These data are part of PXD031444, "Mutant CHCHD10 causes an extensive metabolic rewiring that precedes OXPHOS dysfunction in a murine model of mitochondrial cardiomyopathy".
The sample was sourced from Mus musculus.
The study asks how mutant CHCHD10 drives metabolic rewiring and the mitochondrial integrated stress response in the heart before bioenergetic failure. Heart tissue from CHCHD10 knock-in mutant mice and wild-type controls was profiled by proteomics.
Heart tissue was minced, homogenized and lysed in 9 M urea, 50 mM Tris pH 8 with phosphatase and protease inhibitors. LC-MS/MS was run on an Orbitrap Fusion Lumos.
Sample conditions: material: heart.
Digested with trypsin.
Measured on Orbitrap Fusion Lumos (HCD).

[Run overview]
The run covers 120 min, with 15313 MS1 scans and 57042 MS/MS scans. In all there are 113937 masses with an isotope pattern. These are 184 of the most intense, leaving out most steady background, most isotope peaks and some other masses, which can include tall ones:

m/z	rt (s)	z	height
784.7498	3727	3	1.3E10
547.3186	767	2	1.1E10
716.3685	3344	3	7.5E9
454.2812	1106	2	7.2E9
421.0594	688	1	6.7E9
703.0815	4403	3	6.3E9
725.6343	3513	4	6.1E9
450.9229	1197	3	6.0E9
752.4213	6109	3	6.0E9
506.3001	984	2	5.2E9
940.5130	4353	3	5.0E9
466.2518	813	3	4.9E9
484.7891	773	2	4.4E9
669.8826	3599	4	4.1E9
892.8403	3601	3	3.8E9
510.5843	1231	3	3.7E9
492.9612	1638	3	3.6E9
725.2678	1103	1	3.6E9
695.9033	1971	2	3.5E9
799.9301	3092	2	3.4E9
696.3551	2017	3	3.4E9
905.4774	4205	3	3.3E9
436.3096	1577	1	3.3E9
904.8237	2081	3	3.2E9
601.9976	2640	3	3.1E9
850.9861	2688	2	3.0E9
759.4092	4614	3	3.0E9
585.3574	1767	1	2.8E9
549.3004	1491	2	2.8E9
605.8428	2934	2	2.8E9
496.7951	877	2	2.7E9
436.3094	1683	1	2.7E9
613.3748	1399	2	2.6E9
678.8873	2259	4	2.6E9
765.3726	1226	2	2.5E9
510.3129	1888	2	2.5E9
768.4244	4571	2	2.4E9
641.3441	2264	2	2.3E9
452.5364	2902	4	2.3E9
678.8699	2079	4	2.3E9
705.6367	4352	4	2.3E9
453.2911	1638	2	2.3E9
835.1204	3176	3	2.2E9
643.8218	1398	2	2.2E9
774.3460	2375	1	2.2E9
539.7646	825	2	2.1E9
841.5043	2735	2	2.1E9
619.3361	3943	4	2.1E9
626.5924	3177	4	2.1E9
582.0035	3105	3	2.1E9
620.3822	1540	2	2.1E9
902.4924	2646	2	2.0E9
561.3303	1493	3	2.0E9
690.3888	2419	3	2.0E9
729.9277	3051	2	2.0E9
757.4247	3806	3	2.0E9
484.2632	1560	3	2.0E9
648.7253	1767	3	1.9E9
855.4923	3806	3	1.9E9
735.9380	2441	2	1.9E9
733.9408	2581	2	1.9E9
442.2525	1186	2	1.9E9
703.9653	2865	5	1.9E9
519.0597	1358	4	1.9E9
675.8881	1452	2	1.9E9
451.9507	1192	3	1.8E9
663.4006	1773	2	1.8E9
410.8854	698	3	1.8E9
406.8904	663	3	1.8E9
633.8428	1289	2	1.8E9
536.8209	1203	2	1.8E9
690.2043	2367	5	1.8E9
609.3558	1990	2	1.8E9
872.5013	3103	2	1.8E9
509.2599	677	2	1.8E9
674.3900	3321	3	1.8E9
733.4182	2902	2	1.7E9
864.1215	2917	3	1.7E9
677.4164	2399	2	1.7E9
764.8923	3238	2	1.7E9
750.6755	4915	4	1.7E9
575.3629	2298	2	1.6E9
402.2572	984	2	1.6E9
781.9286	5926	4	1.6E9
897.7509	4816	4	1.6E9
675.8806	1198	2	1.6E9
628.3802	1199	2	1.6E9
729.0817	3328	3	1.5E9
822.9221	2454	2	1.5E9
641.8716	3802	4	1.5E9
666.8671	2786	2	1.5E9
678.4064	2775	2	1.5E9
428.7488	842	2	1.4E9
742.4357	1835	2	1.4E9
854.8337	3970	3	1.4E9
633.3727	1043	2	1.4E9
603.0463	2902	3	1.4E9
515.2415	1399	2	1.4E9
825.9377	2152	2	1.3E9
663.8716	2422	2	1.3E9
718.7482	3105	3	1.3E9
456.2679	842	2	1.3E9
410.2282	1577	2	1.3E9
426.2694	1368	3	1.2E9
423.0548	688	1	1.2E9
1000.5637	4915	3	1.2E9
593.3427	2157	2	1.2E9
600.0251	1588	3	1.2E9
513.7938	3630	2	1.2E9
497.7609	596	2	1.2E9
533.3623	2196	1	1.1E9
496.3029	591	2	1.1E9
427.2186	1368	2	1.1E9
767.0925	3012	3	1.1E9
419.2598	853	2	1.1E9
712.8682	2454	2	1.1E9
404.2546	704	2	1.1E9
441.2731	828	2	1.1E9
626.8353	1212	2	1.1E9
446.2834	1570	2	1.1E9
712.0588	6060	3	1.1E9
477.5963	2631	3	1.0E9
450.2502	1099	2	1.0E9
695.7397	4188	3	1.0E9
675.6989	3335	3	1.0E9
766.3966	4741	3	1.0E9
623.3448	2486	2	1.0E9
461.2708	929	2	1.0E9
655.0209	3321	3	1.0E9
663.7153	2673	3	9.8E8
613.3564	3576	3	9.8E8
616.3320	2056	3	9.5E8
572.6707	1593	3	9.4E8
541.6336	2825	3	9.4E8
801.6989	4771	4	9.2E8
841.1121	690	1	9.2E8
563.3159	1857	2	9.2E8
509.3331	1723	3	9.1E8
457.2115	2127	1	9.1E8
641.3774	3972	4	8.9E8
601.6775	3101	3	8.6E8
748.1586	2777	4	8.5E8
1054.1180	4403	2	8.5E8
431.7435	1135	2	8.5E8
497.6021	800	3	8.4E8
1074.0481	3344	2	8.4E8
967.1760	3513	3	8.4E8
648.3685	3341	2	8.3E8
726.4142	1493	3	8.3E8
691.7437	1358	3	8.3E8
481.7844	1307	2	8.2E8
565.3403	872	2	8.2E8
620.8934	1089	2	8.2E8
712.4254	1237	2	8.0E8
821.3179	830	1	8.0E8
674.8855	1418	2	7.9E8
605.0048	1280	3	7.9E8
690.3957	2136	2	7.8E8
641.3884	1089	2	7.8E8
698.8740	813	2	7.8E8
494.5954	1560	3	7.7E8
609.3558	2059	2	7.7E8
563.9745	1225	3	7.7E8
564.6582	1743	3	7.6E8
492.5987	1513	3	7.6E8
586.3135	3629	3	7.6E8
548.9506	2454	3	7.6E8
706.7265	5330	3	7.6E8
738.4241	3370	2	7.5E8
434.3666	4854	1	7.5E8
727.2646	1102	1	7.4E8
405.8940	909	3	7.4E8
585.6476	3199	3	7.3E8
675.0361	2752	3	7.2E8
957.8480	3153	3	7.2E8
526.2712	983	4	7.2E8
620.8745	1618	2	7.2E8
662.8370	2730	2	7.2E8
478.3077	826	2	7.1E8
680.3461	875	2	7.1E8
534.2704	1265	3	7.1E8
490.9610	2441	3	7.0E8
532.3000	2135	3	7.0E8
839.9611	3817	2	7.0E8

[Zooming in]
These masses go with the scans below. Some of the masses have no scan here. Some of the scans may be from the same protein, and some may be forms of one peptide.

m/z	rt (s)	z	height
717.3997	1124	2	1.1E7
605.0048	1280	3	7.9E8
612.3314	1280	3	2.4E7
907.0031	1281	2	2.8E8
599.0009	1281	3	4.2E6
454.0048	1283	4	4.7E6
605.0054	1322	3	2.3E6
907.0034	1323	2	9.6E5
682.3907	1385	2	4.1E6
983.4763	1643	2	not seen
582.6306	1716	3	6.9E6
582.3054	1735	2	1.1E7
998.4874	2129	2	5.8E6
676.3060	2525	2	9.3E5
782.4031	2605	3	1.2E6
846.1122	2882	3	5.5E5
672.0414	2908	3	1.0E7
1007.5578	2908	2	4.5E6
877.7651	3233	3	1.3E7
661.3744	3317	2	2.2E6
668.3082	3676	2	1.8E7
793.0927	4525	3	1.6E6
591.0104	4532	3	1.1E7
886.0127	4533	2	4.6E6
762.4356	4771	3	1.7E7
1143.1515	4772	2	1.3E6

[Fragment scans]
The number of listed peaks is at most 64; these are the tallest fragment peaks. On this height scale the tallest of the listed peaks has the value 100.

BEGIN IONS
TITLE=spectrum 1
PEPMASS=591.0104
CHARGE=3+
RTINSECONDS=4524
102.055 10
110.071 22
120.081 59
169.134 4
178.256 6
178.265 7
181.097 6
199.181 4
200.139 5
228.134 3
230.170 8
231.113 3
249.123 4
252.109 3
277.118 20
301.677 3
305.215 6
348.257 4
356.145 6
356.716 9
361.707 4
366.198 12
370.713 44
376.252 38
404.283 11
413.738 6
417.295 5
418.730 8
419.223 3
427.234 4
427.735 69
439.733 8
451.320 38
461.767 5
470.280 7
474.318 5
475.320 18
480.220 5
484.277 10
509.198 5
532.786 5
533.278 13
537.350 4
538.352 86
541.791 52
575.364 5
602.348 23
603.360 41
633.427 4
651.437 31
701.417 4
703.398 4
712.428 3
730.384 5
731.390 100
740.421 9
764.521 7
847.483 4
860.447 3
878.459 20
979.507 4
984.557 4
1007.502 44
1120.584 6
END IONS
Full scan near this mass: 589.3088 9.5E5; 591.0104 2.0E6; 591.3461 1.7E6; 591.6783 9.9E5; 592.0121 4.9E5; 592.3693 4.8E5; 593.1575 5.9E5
Likeliest peptide: [TMTpro]-APEEFELLSK[TMTpro] (prob. 0.99)
Peak annotations: 451.320 [y1], 538.352 [y2], 651.437 [y3], 764.521 [y4], 376.252 [b1], 602.348 [b3], 731.390 [b4], 878.459 [b5], 1007.502 [b6], 1120.584 [b7], 633.427 [y3-H2O], 860.447 [b5-H2O], 348.257 [a1], 703.398 [a4], 979.507 [a6], 249.123 [internal EF-CO], 277.118 [internal EF], 356.145 [internal PEE], 102.055 [Imm-E], 120.081 [Imm-F], 305.215 [cleaved tag]

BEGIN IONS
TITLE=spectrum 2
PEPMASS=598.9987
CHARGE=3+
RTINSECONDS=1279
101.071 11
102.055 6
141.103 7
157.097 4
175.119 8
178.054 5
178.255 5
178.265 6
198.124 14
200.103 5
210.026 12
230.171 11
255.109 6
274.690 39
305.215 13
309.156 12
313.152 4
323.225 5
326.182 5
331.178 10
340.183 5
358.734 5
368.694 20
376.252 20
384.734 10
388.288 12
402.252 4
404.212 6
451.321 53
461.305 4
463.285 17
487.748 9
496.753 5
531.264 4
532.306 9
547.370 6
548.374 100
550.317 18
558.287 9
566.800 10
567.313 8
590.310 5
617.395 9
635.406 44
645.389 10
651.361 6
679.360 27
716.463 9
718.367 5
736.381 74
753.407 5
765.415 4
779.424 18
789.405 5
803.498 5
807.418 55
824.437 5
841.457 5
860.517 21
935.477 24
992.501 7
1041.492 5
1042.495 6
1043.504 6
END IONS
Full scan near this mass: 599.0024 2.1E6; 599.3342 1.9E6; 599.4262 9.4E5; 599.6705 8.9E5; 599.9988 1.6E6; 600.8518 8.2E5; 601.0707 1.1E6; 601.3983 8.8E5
Likeliest peptide: [TMTpro]-ASSEGAQGS[Dehydrated]VSPK[TMTpro] (prob. 0.85) or other (prob. 0.15)
Peak annotations: 451.321 [y1], 548.374 [y2], 274.690 [y2++], 635.406 [y3], 803.498 [y5], 402.252 [y5++], 860.517 [y6], 376.252 [b1], 463.285 [b2], 550.317 [b3], 679.360 [b4], 736.381 [b5], 807.418 [b6], 935.477 [b7], 992.501 [b8], 617.395 [y3-H2O], 716.463 [y4-H2O], 358.734 [y4-H2O++], 532.306 [b3-H2O], 718.367 [b5-H2O], 789.405 [b6-H2O], 1043.504 [b9-H2O], 651.361 [a4], 779.424 [a6], 200.103 [internal AQ], 255.109 [internal QGS[Dehydrated]], 313.152 [internal GS[Dehydrated]VS], 101.071 [Imm-Q], 102.055 [Imm-E], 305.215 [cleaved tag]

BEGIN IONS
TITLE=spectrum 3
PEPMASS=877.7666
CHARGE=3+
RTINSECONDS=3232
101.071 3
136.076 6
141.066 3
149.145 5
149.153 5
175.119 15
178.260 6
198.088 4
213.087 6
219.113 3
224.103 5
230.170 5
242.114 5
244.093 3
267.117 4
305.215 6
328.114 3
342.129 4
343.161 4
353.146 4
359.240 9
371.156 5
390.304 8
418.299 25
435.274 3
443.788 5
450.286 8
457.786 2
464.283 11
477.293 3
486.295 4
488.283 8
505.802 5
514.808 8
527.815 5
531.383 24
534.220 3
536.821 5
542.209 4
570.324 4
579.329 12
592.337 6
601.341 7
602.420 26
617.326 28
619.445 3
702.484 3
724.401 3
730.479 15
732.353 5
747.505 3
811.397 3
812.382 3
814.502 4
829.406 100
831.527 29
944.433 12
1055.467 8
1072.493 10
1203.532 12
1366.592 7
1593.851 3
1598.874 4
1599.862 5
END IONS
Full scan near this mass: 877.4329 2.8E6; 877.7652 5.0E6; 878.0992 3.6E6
Likeliest peptide: [TMTpro]-ILAQM[Oxidation]TGTEYMQDPDEEALR (prob. 0.85) or other (prob. 0.15)
Peak annotations: 175.119 [y1], 359.240 [y3], 488.283 [y4], 617.326 [y5], 732.353 [y6], 829.406 [y7], 944.433 [y8], 1072.493 [y9], 1203.532 [y10], 1366.592 [y11], 418.299 [b1], 531.383 [b2], 602.420 [b3], 730.479 [b4], 811.397 [y7-H2O], 812.382 [y7-NH3], 1055.467 [y9-NH3], 390.304 [a1], 702.484 [a4], 213.087 [internal DP], 244.093 [internal QD], 328.114 [internal DPD], 342.129 [internal PDE], 542.209 [internal PDEEA], 101.071 [Imm-Q], 136.076 [Imm-Y], 305.215 [cleaved tag]

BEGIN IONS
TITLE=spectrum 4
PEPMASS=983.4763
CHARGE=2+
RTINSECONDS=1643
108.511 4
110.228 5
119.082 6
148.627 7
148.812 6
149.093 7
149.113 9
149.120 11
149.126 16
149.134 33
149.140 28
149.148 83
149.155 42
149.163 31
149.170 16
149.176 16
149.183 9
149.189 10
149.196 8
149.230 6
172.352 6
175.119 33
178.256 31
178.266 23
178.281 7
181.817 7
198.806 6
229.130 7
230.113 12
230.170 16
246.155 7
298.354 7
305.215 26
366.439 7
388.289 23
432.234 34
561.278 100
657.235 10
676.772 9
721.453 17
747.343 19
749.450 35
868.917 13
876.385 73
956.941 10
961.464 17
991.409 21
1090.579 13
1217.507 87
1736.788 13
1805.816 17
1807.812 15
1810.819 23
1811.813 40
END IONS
Likeliest peptide: TQSK[TMTpro]PEDEADEWAR (prob. 0.99)
Peak annotations: 175.119 [y1], 246.155 [y2], 432.234 [y3], 561.278 [y4], 747.343 [y6], 876.385 [y7], 991.409 [y8], 1217.507 [y10], 868.917 [y12++], 230.113 [b2], 749.450 [b4], 1090.579 [b7], 229.130 [y2-NH3], 721.453 [a4], 657.235 [internal PEDEAD], 305.215 [cleaved tag]

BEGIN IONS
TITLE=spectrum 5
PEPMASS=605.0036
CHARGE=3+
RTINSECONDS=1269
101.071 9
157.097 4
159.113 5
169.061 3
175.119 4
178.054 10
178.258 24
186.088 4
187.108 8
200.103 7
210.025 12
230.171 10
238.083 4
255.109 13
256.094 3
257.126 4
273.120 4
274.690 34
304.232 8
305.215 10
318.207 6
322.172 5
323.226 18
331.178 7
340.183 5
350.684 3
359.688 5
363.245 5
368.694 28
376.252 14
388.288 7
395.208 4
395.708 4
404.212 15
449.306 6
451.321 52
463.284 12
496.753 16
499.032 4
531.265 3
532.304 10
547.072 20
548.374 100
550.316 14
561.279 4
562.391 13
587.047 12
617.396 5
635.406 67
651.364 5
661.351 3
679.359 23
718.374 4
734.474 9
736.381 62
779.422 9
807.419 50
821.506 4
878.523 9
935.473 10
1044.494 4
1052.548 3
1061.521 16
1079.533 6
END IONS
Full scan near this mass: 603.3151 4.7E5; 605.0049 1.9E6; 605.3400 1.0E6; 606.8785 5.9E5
Relative to scan 2, the neutral mass is about 18.01 Da heavier. Shared peaks include scan 2's b4, b5, b6, b7, y1, y2, y2++ and y3. Moved by the same mass: scan 2's y5 to 821.506, y6 to 878.523.
Likeliest peptide: [TMTpro]-ASSEGAQGSVSPK[TMTpro] (prob. 0.99)
Peak annotations: 451.321 [y1], 548.374 [y2], 274.690 [y2++], 635.406 [y3], 318.207 [y3++], 734.474 [y4], 821.506 [y5], 878.523 [y6], 376.252 [b1], 463.284 [b2], 550.316 [b3], 679.359 [b4], 736.381 [b5], 807.419 [b6], 935.473 [b7], 1079.533 [b9], 617.396 [y3-H2O], 532.304 [b3-H2O], 661.351 [b4-H2O], 718.374 [b5-H2O], 1061.521 [b9-H2O], 651.364 [a4], 779.422 [a6], 159.113 [internal SV-CO], 186.088 [internal QG], 187.108 [internal SV], 200.103 [internal AQ], 255.109 [internal QGS-H2O], 257.126 [internal GAQ], 273.120 [internal QGS], 101.071 [Imm-Q], 305.215 [cleaved tag]

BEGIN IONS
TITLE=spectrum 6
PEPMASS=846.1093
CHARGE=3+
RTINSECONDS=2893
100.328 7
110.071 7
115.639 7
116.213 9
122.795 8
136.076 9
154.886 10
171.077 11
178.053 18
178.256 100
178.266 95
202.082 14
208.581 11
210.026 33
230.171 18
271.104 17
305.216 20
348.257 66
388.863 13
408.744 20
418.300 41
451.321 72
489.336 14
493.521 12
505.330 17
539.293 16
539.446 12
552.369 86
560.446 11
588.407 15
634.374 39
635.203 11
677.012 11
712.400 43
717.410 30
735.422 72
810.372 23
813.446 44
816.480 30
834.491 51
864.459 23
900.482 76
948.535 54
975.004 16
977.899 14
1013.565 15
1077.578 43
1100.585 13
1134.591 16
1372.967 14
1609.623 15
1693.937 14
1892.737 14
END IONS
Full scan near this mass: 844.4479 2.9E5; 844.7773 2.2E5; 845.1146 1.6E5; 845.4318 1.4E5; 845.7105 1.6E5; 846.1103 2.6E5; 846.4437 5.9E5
Likeliest peptide: [TMTpro]-LSETVNEGTSNSLSTC[Carbamidomethyl]TK[TMTpro] (prob. 0.99)
Peak annotations: 451.321 [y1], 552.369 [y2], 712.400 [y3], 813.446 [y4], 900.482 [y5], 1013.565 [y6], 418.300 [b1], 505.330 [b2], 634.374 [b3], 735.422 [b4], 834.491 [b5], 948.535 [b6], 1077.578 [b7], 1134.591 [b8], 717.410 [b4-H2O], 816.480 [b5-H2O], 202.082 [internal SN], 305.216 [cleaved tag]

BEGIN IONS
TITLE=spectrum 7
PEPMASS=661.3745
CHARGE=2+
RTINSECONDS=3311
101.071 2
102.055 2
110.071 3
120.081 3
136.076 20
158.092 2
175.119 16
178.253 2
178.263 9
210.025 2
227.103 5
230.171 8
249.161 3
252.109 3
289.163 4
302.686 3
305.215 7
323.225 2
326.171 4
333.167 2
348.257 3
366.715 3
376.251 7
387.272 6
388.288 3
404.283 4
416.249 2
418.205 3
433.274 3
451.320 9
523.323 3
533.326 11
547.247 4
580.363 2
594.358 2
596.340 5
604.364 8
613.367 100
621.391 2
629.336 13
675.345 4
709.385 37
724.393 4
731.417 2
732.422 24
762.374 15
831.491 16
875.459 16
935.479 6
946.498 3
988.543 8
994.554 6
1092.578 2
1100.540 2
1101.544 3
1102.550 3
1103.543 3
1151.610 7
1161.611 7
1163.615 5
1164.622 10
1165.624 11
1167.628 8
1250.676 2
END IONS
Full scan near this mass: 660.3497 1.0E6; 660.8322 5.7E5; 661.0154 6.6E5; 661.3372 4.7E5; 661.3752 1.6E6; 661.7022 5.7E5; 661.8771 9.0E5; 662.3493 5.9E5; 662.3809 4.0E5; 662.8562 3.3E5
Likeliest peptide: [TMTpro]-AFADPEVLR (prob. 0.98)
Peak annotations: 175.119 [y1], 387.272 [y3], 613.367 [y5], 946.498 [y8], 376.251 [b1], 523.323 [b2], 594.358 [b3], 709.385 [b4], 935.479 [b6], 158.092 [y1-NH3], 596.340 [y5-NH3], 348.257 [a1], 326.171 [internal PEV], 102.055 [Imm-E], 120.081 [Imm-F], 305.215 [cleaved tag]

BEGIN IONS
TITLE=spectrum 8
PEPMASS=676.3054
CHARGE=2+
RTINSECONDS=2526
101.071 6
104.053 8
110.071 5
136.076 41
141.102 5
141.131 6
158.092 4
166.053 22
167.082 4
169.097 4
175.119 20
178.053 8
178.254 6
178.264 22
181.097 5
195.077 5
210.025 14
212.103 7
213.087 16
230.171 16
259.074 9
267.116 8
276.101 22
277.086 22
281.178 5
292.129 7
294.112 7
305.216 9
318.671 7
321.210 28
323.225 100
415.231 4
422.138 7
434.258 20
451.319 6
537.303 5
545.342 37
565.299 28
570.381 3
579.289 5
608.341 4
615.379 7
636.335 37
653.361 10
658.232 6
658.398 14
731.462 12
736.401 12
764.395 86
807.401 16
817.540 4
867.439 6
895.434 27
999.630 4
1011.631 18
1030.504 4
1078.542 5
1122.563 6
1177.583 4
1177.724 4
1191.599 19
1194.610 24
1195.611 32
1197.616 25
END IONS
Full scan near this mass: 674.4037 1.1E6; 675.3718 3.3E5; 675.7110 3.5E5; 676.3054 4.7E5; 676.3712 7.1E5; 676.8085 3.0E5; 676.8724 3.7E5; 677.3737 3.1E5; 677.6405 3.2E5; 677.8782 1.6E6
Likeliest peptide: [TMTpro]-EMAQMYQM[Oxidation] (prob. 0.99)
Peak annotations: 166.053 [y1], 294.112 [y2], 434.258 [b1], 565.299 [b2], 636.335 [b3], 764.395 [b4], 895.434 [b5], 276.101 [y2-H2O], 277.086 [y2-NH3], 537.303 [a2], 608.341 [a3], 736.401 [a4], 867.439 [a5], 101.071 [Imm-Q], 104.053 [Imm-M], 136.076 [Imm-Y], 305.216 [cleaved tag]

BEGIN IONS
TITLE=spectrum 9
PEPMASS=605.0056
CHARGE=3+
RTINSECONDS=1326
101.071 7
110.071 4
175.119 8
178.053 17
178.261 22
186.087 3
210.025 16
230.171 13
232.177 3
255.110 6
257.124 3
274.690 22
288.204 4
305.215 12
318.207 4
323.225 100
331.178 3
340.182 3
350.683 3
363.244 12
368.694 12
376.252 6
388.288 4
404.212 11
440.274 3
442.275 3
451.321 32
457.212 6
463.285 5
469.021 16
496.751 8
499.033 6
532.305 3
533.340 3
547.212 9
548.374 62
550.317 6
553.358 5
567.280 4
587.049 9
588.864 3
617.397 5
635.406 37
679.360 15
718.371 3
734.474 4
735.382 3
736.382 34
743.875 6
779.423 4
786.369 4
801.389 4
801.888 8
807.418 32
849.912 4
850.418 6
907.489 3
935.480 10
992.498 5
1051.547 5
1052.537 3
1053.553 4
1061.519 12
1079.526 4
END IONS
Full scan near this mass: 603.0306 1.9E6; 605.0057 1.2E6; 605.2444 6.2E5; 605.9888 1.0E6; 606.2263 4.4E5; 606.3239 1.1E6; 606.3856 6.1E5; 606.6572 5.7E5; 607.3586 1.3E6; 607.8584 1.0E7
The same precursor as scan 5. Shared peaks include scan 5's b7, b9, y1, y2, y2++, y3, y3++ and y4.
Likeliest peptide: [TMTpro]-ASSEGAQGSVSPK[TMTpro] (prob. 0.99)
Peak annotations: 451.321 [y1], 548.374 [y2], 274.690 [y2++], 635.406 [y3], 318.207 [y3++], 734.474 [y4], 376.252 [b1], 463.285 [b2], 550.317 [b3], 679.360 [b4], 736.382 [b5], 807.418 [b6], 935.480 [b7], 992.498 [b8], 1079.526 [b9], 617.397 [y3-H2O], 532.305 [b3-H2O], 718.371 [b5-H2O], 1061.519 [b9-H2O], 779.423 [a6], 186.087 [internal QG], 257.124 [internal GAQ], 101.071 [Imm-Q], 305.215 [cleaved tag]

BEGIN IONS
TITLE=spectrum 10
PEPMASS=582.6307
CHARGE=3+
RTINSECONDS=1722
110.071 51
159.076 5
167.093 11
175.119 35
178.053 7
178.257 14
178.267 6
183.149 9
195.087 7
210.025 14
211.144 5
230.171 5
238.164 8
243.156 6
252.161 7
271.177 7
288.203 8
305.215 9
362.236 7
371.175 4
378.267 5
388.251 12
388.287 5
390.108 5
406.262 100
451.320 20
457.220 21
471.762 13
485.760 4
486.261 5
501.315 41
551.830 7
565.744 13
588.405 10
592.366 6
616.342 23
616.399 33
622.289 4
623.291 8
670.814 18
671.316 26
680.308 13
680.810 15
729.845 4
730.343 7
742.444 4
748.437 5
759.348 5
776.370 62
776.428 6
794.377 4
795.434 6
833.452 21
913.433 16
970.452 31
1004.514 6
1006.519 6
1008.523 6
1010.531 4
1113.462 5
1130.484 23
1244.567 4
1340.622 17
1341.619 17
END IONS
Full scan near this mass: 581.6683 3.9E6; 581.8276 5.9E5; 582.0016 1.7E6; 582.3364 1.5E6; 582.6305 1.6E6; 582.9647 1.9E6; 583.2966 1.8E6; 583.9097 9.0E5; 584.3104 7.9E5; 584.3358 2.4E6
Likeliest peptide: [TMTpro]-TPLC[Carbamidomethyl]GHC[Carbamidomethyl]N[Deamidated]NVIR (prob. 0.98)
Peak annotations: 175.119 [y1], 288.203 [y2], 501.315 [y4], 616.342 [y5], 776.370 [y6], 913.433 [y7], 457.220 [y7++], 970.452 [y8], 1130.484 [y9], 565.744 [y9++], 622.289 [y10++], 1340.622 [y11], 670.814 [y11++], 406.262 [b1], 616.399 [b3], 776.428 [b4], 833.452 [b5], 485.760 [b6++], 623.291 [b8++], 680.308 [b9++], 729.845 [b10++], 271.177 [y2-NH3], 759.348 [y6-NH3], 1113.462 [y9-NH3], 378.267 [a1], 588.405 [a3], 748.437 [a4], 167.093 [internal GH-CO], 183.149 [internal PL-CO], 195.087 [internal GH], 211.144 [internal PL], 371.175 [internal PLC[Carbamidomethyl]], 390.108 [internal C[Carbamidomethyl]N[Deamidated]N], 110.071 [Imm-H], 305.215 [cleaved tag], 486.261 [b6++ isotope], 671.316 [y11++ isotope], 680.810 [b9++ isotope], 730.343 [b10++ isotope], 1341.619 [y11 isotope]

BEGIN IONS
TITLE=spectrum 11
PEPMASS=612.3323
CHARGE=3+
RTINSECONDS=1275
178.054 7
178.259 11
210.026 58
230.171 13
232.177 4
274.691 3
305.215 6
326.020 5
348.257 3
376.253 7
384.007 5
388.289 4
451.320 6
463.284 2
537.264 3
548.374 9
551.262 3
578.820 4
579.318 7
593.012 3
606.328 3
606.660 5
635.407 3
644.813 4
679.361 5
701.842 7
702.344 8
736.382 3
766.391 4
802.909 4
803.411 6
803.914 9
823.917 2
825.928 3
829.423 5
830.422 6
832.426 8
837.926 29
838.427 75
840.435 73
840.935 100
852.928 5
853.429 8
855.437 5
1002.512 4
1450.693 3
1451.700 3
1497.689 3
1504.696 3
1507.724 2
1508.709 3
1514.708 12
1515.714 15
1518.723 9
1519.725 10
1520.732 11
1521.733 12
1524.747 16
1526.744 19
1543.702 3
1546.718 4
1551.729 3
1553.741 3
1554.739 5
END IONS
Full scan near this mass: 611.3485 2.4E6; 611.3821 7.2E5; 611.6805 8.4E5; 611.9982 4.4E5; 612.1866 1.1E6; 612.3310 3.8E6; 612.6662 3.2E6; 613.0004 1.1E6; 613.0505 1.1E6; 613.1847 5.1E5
Likeliest peptide: unknown

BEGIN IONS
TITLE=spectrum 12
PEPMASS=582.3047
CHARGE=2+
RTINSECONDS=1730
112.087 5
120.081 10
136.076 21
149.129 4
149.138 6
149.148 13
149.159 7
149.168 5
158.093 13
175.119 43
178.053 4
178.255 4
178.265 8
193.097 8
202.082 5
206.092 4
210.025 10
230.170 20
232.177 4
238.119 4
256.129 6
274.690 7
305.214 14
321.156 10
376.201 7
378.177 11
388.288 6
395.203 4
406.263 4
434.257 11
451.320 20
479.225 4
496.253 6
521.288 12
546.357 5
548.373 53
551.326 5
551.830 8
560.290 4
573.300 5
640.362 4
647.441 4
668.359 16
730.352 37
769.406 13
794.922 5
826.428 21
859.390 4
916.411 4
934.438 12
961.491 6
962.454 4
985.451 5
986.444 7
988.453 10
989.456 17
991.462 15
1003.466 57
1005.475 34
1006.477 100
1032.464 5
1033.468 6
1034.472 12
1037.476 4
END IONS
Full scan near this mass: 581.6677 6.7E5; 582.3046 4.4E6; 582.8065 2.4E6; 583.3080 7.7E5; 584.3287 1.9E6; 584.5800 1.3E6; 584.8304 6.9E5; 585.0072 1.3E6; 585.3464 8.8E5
Likeliest peptide: [TMTpro]-ESFTGYR (prob. 0.99)
Peak annotations: 175.119 [y1], 395.203 [y3], 496.253 [y4], 730.352 [y6], 434.257 [b1], 521.288 [b2], 668.359 [b3], 769.406 [b4], 826.428 [b5], 158.093 [y1-NH3], 321.156 [y2-NH3], 378.177 [y3-NH3], 479.225 [y4-NH3], 406.263 [a1], 640.362 [a3], 573.300 [prec-H2O++], 112.087 [Imm-R-NH3], 120.081 [Imm-F], 136.076 [Imm-Y], 305.214 [cleaved tag]

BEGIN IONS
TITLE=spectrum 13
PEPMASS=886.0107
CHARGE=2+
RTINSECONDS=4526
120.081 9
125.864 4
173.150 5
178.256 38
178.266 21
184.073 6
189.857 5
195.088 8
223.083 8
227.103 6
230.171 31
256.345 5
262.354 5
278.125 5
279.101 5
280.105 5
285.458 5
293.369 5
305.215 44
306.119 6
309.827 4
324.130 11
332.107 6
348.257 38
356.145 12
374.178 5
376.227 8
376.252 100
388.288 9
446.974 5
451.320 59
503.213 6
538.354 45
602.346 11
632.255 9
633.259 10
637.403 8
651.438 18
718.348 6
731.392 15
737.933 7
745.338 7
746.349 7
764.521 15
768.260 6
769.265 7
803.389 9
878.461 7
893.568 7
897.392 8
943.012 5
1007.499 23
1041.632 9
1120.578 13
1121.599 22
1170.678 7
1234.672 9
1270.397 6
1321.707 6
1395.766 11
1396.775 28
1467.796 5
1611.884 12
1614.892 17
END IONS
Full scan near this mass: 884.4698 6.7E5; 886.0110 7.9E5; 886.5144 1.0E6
Same neutral mass as scan 1, at another charge and at about the same time. The peaks in common include that scan's b4, b5, b6, b7, y1, y2, y3 and y4.
Likeliest peptide: [TMTpro]-APEEFELLSK[TMTpro] (prob. 0.99)
Peak annotations: 451.320 [y1], 538.354 [y2], 651.438 [y3], 764.521 [y4], 893.568 [y5], 1395.766 [y9], 376.252 [b1], 602.346 [b3], 731.392 [b4], 878.461 [b5], 1007.499 [b6], 1120.578 [b7], 348.257 [a1], 227.103 [internal PE], 356.145 [internal PEE], 503.213 [internal PEEF], 632.255 [internal PEEFE], 745.338 [internal PEEFEL], 120.081 [Imm-F], 305.215 [cleaved tag]

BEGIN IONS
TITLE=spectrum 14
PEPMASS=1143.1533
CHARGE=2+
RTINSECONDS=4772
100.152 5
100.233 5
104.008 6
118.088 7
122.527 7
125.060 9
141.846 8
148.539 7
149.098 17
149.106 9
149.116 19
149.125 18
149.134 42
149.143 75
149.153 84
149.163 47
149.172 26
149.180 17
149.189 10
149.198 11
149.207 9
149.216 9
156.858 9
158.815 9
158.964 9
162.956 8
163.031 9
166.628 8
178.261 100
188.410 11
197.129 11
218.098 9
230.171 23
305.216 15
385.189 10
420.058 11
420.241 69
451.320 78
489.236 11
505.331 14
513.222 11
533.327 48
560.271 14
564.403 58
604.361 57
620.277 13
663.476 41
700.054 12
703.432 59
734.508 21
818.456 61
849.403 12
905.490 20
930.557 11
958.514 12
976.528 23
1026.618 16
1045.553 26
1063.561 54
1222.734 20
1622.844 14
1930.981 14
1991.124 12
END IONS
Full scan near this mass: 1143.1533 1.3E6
Likeliest peptide: [TMTpro]-DLAVDSASPVYQ[Deamidated]AVIK[TMTpro] (prob. 0.98)
Peak annotations: 451.320 [y1], 564.403 [y2], 663.476 [y3], 734.508 [y4], 1026.618 [y6], 1222.734 [y8], 420.241 [b1], 533.327 [b2], 604.361 [b3], 703.432 [b4], 818.456 [b5], 905.490 [b6], 976.528 [b7], 1063.561 [b8], 958.514 [b7-H2O], 1045.553 [b8-H2O], 505.331 [a2], 197.129 [internal PV], 489.236 [internal PVYQ[Deamidated]], 560.271 [internal PVYQ[Deamidated]A], 305.216 [cleaved tag]

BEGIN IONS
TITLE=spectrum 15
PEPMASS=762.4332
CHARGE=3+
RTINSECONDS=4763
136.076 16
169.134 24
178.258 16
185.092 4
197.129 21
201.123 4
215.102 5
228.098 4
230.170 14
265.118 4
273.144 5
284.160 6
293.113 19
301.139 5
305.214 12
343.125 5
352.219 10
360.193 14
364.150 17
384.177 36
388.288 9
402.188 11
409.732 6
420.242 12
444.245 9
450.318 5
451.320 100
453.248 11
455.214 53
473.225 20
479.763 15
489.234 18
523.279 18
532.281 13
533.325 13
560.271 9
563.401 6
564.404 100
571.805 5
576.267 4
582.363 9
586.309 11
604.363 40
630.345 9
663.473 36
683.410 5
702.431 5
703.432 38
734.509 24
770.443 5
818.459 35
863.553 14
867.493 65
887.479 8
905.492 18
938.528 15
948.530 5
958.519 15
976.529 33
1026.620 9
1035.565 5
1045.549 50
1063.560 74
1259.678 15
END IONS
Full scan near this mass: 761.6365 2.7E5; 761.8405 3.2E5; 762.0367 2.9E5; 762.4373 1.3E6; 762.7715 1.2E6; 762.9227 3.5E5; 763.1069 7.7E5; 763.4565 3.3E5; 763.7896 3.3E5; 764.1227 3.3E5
The same neutral mass as scan 14, at another charge and at about the same time. The peaks in common include scan 14's b6, b7, b8, y1, y2, y3, y4 and y6.
Likeliest peptide: [TMTpro]-DLAVDSASPVYQ[Deamidated]AVIK[TMTpro] (prob. 0.99)
Peak annotations: 451.320 [y1], 564.404 [y2], 663.473 [y3], 734.509 [y4], 863.553 [y5], 1026.620 [y6], 420.242 [b1], 533.325 [b2], 604.363 [b3], 703.432 [b4], 818.459 [b5], 905.492 [b6], 976.529 [b7], 1063.560 [b8], 1259.678 [b10], 887.479 [b6-H2O], 958.519 [b7-H2O], 1045.549 [b8-H2O], 948.530 [a7], 1035.565 [a8], 169.134 [internal PV-CO], 185.092 [internal SP], 197.129 [internal PV], 215.102 [internal VD], 265.118 [internal YQ[Deamidated]-CO], 284.160 [internal SPV], 293.113 [internal YQ[Deamidated]], 360.193 [internal PVY], 364.150 [internal YQ[Deamidated]A], 489.234 [internal PVYQ[Deamidated]], 560.271 [internal PVYQ[Deamidated]A], 136.076 [Imm-Y], 305.214 [cleaved tag]

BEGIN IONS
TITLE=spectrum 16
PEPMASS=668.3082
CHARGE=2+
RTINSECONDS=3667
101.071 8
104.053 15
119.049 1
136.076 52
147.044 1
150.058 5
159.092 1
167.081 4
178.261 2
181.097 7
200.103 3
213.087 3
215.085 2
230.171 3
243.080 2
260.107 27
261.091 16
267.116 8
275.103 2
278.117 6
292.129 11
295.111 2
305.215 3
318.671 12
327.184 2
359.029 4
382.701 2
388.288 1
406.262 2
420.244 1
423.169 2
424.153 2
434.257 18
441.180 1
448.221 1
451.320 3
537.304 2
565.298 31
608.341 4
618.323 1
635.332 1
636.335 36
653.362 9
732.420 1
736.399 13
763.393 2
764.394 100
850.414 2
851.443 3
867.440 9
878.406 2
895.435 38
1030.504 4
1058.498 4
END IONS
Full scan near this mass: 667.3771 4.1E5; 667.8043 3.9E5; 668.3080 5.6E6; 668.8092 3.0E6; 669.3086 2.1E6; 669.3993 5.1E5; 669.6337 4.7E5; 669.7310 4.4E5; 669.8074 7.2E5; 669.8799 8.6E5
Compared with scan 8, the neutral mass is about 15.99 Da lighter. Recurring here: that scan's b1, b2, b3, b4 and b5. Moved by the same mass: scan 8's y1 to 150.058, y2 to 278.117.
Likeliest peptide: [TMTpro]-EMAQMYQM (prob. 0.99)
Peak annotations: 150.058 [y1], 278.117 [y2], 441.180 [y3], 434.257 [b1], 565.298 [b2], 636.335 [b3], 764.394 [b4], 895.435 [b5], 1058.498 [b6], 260.107 [y2-H2O], 261.091 [y2-NH3], 423.169 [y3-H2O], 424.153 [y3-NH3], 618.323 [b3-H2O], 878.406 [b5-NH3], 406.262 [a1], 537.304 [a2], 608.341 [a3], 736.399 [a4], 867.440 [a5], 1030.504 [a6], 200.103 [internal AQ], 267.116 [internal MY-CO], 292.129 [internal YQ], 295.111 [internal MY], 101.071 [Imm-Q], 104.053 [Imm-M], 136.076 [Imm-Y], 305.215 [cleaved tag]

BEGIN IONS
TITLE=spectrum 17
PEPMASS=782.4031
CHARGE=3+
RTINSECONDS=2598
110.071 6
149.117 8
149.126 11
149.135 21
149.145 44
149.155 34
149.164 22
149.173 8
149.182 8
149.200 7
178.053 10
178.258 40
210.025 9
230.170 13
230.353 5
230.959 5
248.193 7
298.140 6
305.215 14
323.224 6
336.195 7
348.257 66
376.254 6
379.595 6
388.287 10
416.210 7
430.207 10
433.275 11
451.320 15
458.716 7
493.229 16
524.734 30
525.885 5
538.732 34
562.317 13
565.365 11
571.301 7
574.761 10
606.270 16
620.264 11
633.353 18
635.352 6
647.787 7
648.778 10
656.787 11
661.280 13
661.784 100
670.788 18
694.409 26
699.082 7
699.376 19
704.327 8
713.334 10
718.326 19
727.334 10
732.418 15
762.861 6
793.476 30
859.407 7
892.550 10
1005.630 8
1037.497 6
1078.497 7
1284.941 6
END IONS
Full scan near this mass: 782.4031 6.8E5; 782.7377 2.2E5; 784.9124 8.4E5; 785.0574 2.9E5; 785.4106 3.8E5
Likeliest peptide: [TMTpro]-QEHC[Carbamidomethyl]GC[Carbamidomethyl]YTLVVENK[TMTpro] (prob. 0.99)
Peak annotations: 451.320 [y1], 565.365 [y2], 694.409 [y3], 793.476 [y4], 892.550 [y5], 1005.630 [y6], 433.275 [b1], 562.317 [b2], 699.376 [b3], 859.407 [b4], 430.207 [b4++], 458.716 [b5++], 538.732 [b6++], 620.264 [b7++], 670.788 [b8++], 727.334 [b9++], 661.784 [b8-H2O++], 718.326 [b9-H2O++], 110.071 [Imm-H], 305.215 [cleaved tag]

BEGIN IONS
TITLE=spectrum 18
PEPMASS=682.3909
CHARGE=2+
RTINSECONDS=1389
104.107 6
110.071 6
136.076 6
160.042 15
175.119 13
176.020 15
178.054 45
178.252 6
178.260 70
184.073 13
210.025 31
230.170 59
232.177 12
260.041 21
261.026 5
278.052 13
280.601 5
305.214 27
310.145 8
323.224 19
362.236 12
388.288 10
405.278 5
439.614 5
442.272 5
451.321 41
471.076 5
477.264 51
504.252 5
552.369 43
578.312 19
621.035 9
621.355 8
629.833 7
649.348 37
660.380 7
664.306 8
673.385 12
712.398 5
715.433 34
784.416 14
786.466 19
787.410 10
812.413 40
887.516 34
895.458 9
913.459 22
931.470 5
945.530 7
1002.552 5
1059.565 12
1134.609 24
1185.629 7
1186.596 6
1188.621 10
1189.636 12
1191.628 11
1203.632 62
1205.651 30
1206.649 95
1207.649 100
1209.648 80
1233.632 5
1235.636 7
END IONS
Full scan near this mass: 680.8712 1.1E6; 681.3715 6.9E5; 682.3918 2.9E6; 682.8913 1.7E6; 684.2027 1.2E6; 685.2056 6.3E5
Likeliest peptide: [TMTpro]-GDTAYTK[TMTpro] (prob. 0.99)
Peak annotations: 451.321 [y1], 552.369 [y2], 715.433 [y3], 786.466 [y4], 887.516 [y5], 1002.552 [y6], 362.236 [b1], 477.264 [b2], 578.312 [b3], 649.348 [b4], 812.413 [b5], 913.459 [b6], 621.355 [a4], 784.416 [a5], 673.385 [prec-H2O++], 136.076 [Imm-Y], 305.214 [cleaved tag]

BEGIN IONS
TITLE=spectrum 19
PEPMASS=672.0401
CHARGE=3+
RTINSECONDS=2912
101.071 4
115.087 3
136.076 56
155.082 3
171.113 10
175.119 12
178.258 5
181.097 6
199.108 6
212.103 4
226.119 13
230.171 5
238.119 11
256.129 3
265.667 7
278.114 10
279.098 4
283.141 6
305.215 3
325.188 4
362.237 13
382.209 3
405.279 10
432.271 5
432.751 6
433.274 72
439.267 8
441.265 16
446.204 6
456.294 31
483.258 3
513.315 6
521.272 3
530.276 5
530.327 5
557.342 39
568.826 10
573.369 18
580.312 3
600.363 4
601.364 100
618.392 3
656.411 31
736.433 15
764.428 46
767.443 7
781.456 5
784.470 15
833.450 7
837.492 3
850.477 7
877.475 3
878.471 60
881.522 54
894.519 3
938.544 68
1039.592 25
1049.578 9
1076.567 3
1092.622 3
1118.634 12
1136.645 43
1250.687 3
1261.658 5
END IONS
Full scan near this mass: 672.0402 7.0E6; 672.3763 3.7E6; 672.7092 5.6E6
Likeliest peptide: [TMTpro]-GAPAYNPTGPQVTPLAR (prob. 0.99)
Peak annotations: 175.119 [y1], 456.294 [y4], 557.342 [y5], 656.411 [y6], 784.470 [y7], 881.522 [y8], 441.265 [y8++], 938.544 [y9], 1039.592 [y10], 1136.645 [y11], 568.826 [y11++], 1250.687 [y12], 362.237 [b1], 433.274 [b2], 530.327 [b3], 601.364 [b4], 764.428 [b5], 878.471 [b6], 1076.567 [b8], 439.267 [y4-NH3], 767.443 [y7-NH3], 432.751 [y8-NH3++], 1118.634 [y11-H2O], 405.279 [a2], 573.369 [a4], 736.433 [a5], 850.477 [a6], 155.082 [internal GP], 171.113 [internal PT-CO], 181.097 [internal PT-H2O], 199.108 [internal PT], 212.103 [internal NP], 226.119 [internal PQ], 238.119 [internal PTG-H2O], 256.129 [internal PTG], 278.114 [internal YN], 283.141 [internal GPQ], 325.188 [internal PQV], 382.209 [internal GPQV], 446.204 [internal PAYN], 580.312 [internal PTGPQV], 101.071 [Imm-Q], 136.076 [Imm-Y], 305.215 [cleaved tag]

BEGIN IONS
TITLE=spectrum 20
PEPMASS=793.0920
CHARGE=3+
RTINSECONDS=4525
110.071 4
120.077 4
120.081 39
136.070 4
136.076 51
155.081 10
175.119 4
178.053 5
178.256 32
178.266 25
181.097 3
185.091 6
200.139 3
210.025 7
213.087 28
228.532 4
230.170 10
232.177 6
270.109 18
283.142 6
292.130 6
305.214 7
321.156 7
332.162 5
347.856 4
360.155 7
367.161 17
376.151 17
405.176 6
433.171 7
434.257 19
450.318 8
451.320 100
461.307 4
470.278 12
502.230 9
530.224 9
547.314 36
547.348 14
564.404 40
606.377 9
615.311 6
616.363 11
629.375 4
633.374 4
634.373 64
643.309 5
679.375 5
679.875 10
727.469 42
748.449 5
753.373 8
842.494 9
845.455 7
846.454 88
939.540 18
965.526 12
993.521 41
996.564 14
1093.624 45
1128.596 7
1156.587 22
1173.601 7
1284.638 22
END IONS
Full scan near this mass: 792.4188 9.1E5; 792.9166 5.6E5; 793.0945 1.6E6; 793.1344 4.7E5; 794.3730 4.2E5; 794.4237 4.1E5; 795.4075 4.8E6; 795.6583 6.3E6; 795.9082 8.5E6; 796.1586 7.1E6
Likeliest peptide: [TMTpro]-ELSPDFYQPGPDYIK[TMTpro] (prob. 0.99)
Peak annotations: 451.320 [y1], 564.404 [y2], 727.469 [y3], 842.494 [y4], 939.540 [y5], 470.278 [y5++], 996.564 [y6], 1093.624 [y7], 547.314 [y7++], 434.257 [b1], 634.373 [b3], 846.454 [b5], 993.521 [b6], 1156.587 [b7], 1284.638 [b8], 616.363 [b3-H2O], 606.377 [a3], 965.526 [a6], 1128.596 [a7], 155.081 [internal PG], 185.091 [internal SP], 213.087 [internal PD], 270.109 [internal GPD], 283.142 [internal QPG], 292.130 [internal YQ], 360.155 [internal PDF], 367.161 [internal PGPD], 376.151 [internal PDY], 433.171 [internal GPDY], 530.224 [internal PGPDY], 643.309 [internal PGPDYI], 120.081 [Imm-F], 136.076 [Imm-Y], 305.214 [cleaved tag]

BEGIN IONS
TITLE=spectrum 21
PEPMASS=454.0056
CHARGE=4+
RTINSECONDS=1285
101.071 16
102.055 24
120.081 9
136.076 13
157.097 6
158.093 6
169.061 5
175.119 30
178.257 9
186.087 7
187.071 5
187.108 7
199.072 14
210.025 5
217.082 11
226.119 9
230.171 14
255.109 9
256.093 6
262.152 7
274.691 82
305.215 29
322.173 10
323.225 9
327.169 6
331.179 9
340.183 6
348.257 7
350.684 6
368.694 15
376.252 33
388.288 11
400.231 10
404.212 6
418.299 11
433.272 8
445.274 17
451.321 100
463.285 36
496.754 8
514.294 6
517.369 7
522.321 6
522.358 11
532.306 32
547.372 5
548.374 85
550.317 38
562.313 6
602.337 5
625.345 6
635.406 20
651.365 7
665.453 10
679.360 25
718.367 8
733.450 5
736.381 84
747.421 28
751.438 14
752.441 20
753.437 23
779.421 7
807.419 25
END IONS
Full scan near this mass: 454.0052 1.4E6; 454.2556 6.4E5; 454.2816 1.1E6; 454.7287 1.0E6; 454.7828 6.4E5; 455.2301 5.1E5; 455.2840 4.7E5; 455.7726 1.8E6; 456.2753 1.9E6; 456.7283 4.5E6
Same neutral mass as scan 9, at another charge. Recurring here: scan 9's b3, b4, b5, b6, y1, y2, y2++ and y3.
Likeliest peptide: [TMTpro]-ASSEGAQGSVSPK[TMTpro] (prob. 0.99)
Peak annotations: 451.321 [y1], 548.374 [y2], 274.691 [y2++], 635.406 [y3], 376.252 [b1], 463.285 [b2], 550.317 [b3], 679.360 [b4], 736.381 [b5], 807.419 [b6], 445.274 [b2-H2O], 532.306 [b3-H2O], 718.367 [b5-H2O], 348.257 [a1], 522.321 [a3], 651.365 [a4], 779.421 [a6], 158.093 [internal QG-CO], 169.061 [internal EG-H2O], 186.087 [internal QG], 187.071 [internal EG], 187.108 [internal SV], 199.072 [internal SE-H2O], 217.082 [internal SE], 101.071 [Imm-Q], 102.055 [Imm-E], 305.215 [cleaved tag]

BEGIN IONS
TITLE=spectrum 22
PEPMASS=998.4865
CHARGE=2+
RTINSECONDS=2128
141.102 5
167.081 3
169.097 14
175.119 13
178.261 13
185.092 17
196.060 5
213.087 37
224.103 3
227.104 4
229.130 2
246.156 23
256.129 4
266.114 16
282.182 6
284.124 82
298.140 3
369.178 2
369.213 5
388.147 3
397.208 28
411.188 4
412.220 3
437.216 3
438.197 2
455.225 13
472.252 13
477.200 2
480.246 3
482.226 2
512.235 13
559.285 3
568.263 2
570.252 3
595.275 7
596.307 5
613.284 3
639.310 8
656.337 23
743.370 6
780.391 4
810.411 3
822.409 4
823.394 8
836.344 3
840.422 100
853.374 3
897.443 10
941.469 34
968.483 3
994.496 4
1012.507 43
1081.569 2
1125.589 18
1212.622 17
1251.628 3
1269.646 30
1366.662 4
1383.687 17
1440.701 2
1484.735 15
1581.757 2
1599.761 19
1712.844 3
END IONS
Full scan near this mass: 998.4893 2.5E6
Likeliest peptide: DPALDTNGSLATPSPSPEAR (prob. 0.99)
Peak annotations: 175.119 [y1], 246.156 [y2], 472.252 [y4], 559.285 [y5], 656.337 [y6], 743.370 [y7], 840.422 [y8], 941.469 [y9], 1012.507 [y10], 1125.589 [y11], 1212.622 [y12], 1269.646 [y13], 1383.687 [y14], 1484.735 [y15], 1599.761 [y16], 1712.844 [y17], 213.087 [b2], 284.124 [b3], 397.208 [b4], 512.235 [b5], 613.284 [b6], 229.130 [y2-NH3], 455.225 [y4-NH3], 639.310 [y6-NH3], 822.409 [y8-H2O], 823.394 [y8-NH3], 994.496 [y10-H2O], 1251.628 [y13-H2O], 1366.662 [y14-NH3], 1581.757 [y16-H2O], 266.114 [b3-H2O], 595.275 [b6-H2O], 853.374 [b9-H2O], 185.092 [a2], 256.129 [a3], 369.213 [a4], 141.102 [internal PA-CO], 169.097 [internal PA], 227.104 [internal PE], 282.182 [internal PAL], 298.140 [internal PEA], 369.178 [internal PSPS], 388.147 [internal DTNG], 411.188 [internal PSPE], 482.226 [internal PSPEA]

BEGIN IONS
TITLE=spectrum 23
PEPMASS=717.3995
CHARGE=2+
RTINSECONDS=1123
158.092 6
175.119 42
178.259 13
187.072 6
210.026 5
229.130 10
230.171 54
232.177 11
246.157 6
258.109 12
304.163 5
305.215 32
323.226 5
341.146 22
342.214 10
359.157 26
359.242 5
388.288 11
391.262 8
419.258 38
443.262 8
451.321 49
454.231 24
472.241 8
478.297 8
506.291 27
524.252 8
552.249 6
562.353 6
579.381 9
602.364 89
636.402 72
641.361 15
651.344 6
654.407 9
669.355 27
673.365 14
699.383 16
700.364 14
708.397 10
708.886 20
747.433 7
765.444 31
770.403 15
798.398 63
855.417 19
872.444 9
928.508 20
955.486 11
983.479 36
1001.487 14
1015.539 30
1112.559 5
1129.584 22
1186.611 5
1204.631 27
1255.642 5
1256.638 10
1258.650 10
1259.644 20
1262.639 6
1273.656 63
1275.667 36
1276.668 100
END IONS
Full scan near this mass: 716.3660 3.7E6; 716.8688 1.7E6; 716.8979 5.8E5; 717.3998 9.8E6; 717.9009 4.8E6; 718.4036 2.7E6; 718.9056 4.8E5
Likeliest peptide: [TMTpro]-NSYEGQK[TMTpro] (prob. 0.99)
Peak annotations: 451.321 [y1], 579.381 [y2], 636.402 [y3], 765.444 [y4], 928.508 [y5], 1015.539 [y6], 419.258 [b1], 506.291 [b2], 669.355 [b3], 798.398 [b4], 855.417 [b5], 983.479 [b6], 562.353 [y2-NH3], 747.433 [y4-H2O], 651.344 [b3-H2O], 391.262 [a1], 478.297 [a2], 641.361 [a3], 770.403 [a4], 955.486 [a6], 708.397 [prec-H2O++], 708.886 [prec-NH3++], 305.215 [cleaved tag]

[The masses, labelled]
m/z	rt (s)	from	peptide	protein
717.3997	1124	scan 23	[TMTpro]-NSYEGQK[TMTpro]	Tmlhe
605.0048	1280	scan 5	[TMTpro]-ASSEGAQGSVSPK[TMTpro]	Ldb3
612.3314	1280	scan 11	unknown	-
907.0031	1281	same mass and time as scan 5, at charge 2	[TMTpro]-ASSEGAQGSVSPK[TMTpro]	Ldb3
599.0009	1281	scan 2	[TMTpro]-ASSEGAQGS[Dehydrated]VSPK[TMTpro]	Ldb3
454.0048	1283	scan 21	[TMTpro]-ASSEGAQGSVSPK[TMTpro]	Ldb3
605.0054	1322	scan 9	[TMTpro]-ASSEGAQGSVSPK[TMTpro]	Ldb3
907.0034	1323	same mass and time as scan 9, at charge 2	[TMTpro]-ASSEGAQGSVSPK[TMTpro]	Ldb3
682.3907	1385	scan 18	[TMTpro]-GDTAYTK[TMTpro]	Tmlhe
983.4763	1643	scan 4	TQSK[TMTpro]PEDEADEWAR	Ldb3
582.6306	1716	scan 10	[TMTpro]-TPLC[Carbamidomethyl]GHC[Carbamidomethyl]N[Deamidated]NVIR	Ldb3
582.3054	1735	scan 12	[TMTpro]-ESFTGYR	Tmlhe
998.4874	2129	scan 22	DPALDTNGSLATPSPSPEAR	Ldb3
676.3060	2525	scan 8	[TMTpro]-EMAQMYQM[Oxidation]	Ldb3
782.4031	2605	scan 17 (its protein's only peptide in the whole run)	[TMTpro]-QEHC[Carbamidomethyl]GC[Carbamidomethyl]YTLVVENK[TMTpro]	Mylk (rests on one peptide)
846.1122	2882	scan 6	[TMTpro]-LSETVNEGTSNSLSTC[Carbamidomethyl]TK[TMTpro]	Ankrd17
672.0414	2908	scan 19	[TMTpro]-GAPAYNPTGPQVTPLAR	Ldb3
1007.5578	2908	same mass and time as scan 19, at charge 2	[TMTpro]-GAPAYNPTGPQVTPLAR	Ldb3
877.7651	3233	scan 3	[TMTpro]-ILAQM[Oxidation]TGTEYMQDPDEEALR	Ldb3
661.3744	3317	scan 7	[TMTpro]-AFADPEVLR	Ankrd17
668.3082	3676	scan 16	[TMTpro]-EMAQMYQM	Ldb3
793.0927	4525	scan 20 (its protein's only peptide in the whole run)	[TMTpro]-ELSPDFYQPGPDYIK[TMTpro]	Jph1 (rests on one peptide)
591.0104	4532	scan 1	[TMTpro]-APEEFELLSK[TMTpro]	Tmlhe
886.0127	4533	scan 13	[TMTpro]-APEEFELLSK[TMTpro]	Tmlhe
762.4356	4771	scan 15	[TMTpro]-DLAVDSASPVYQ[Deamidated]AVIK[TMTpro]	Ldb3
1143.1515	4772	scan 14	[TMTpro]-DLAVDSASPVYQ[Deamidated]AVIK[TMTpro]	Ldb3

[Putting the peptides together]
- Scans 1, 12, 13, 18 and 23: 4 peptides of Trimethyllysine dioxygenase, mitochondrial (Tmlhe, Q91ZE0). These scans cover residues 136-142, 230-236, 285-294 and 392-398 of its 421 residues.
- Scans 2, 3, 4, 5, 8, 9, 10, 14, 15, 16, 19, 21 and 22: 8 peptides of LIM domain-binding protein 3 (Ldb3, Q9JKS4). These scans cover residues 108-127, 169-181, 206-213, 233-262, 274-293, 513-529 and 544-555 of its 723 residues.
- Scans 6 and 7: 2 peptides of Ankyrin repeat domain-containing protein 17 (Ankrd17, Q99NH0). These scans cover residues 190-198 and 1671-1688 of its 2603 residues.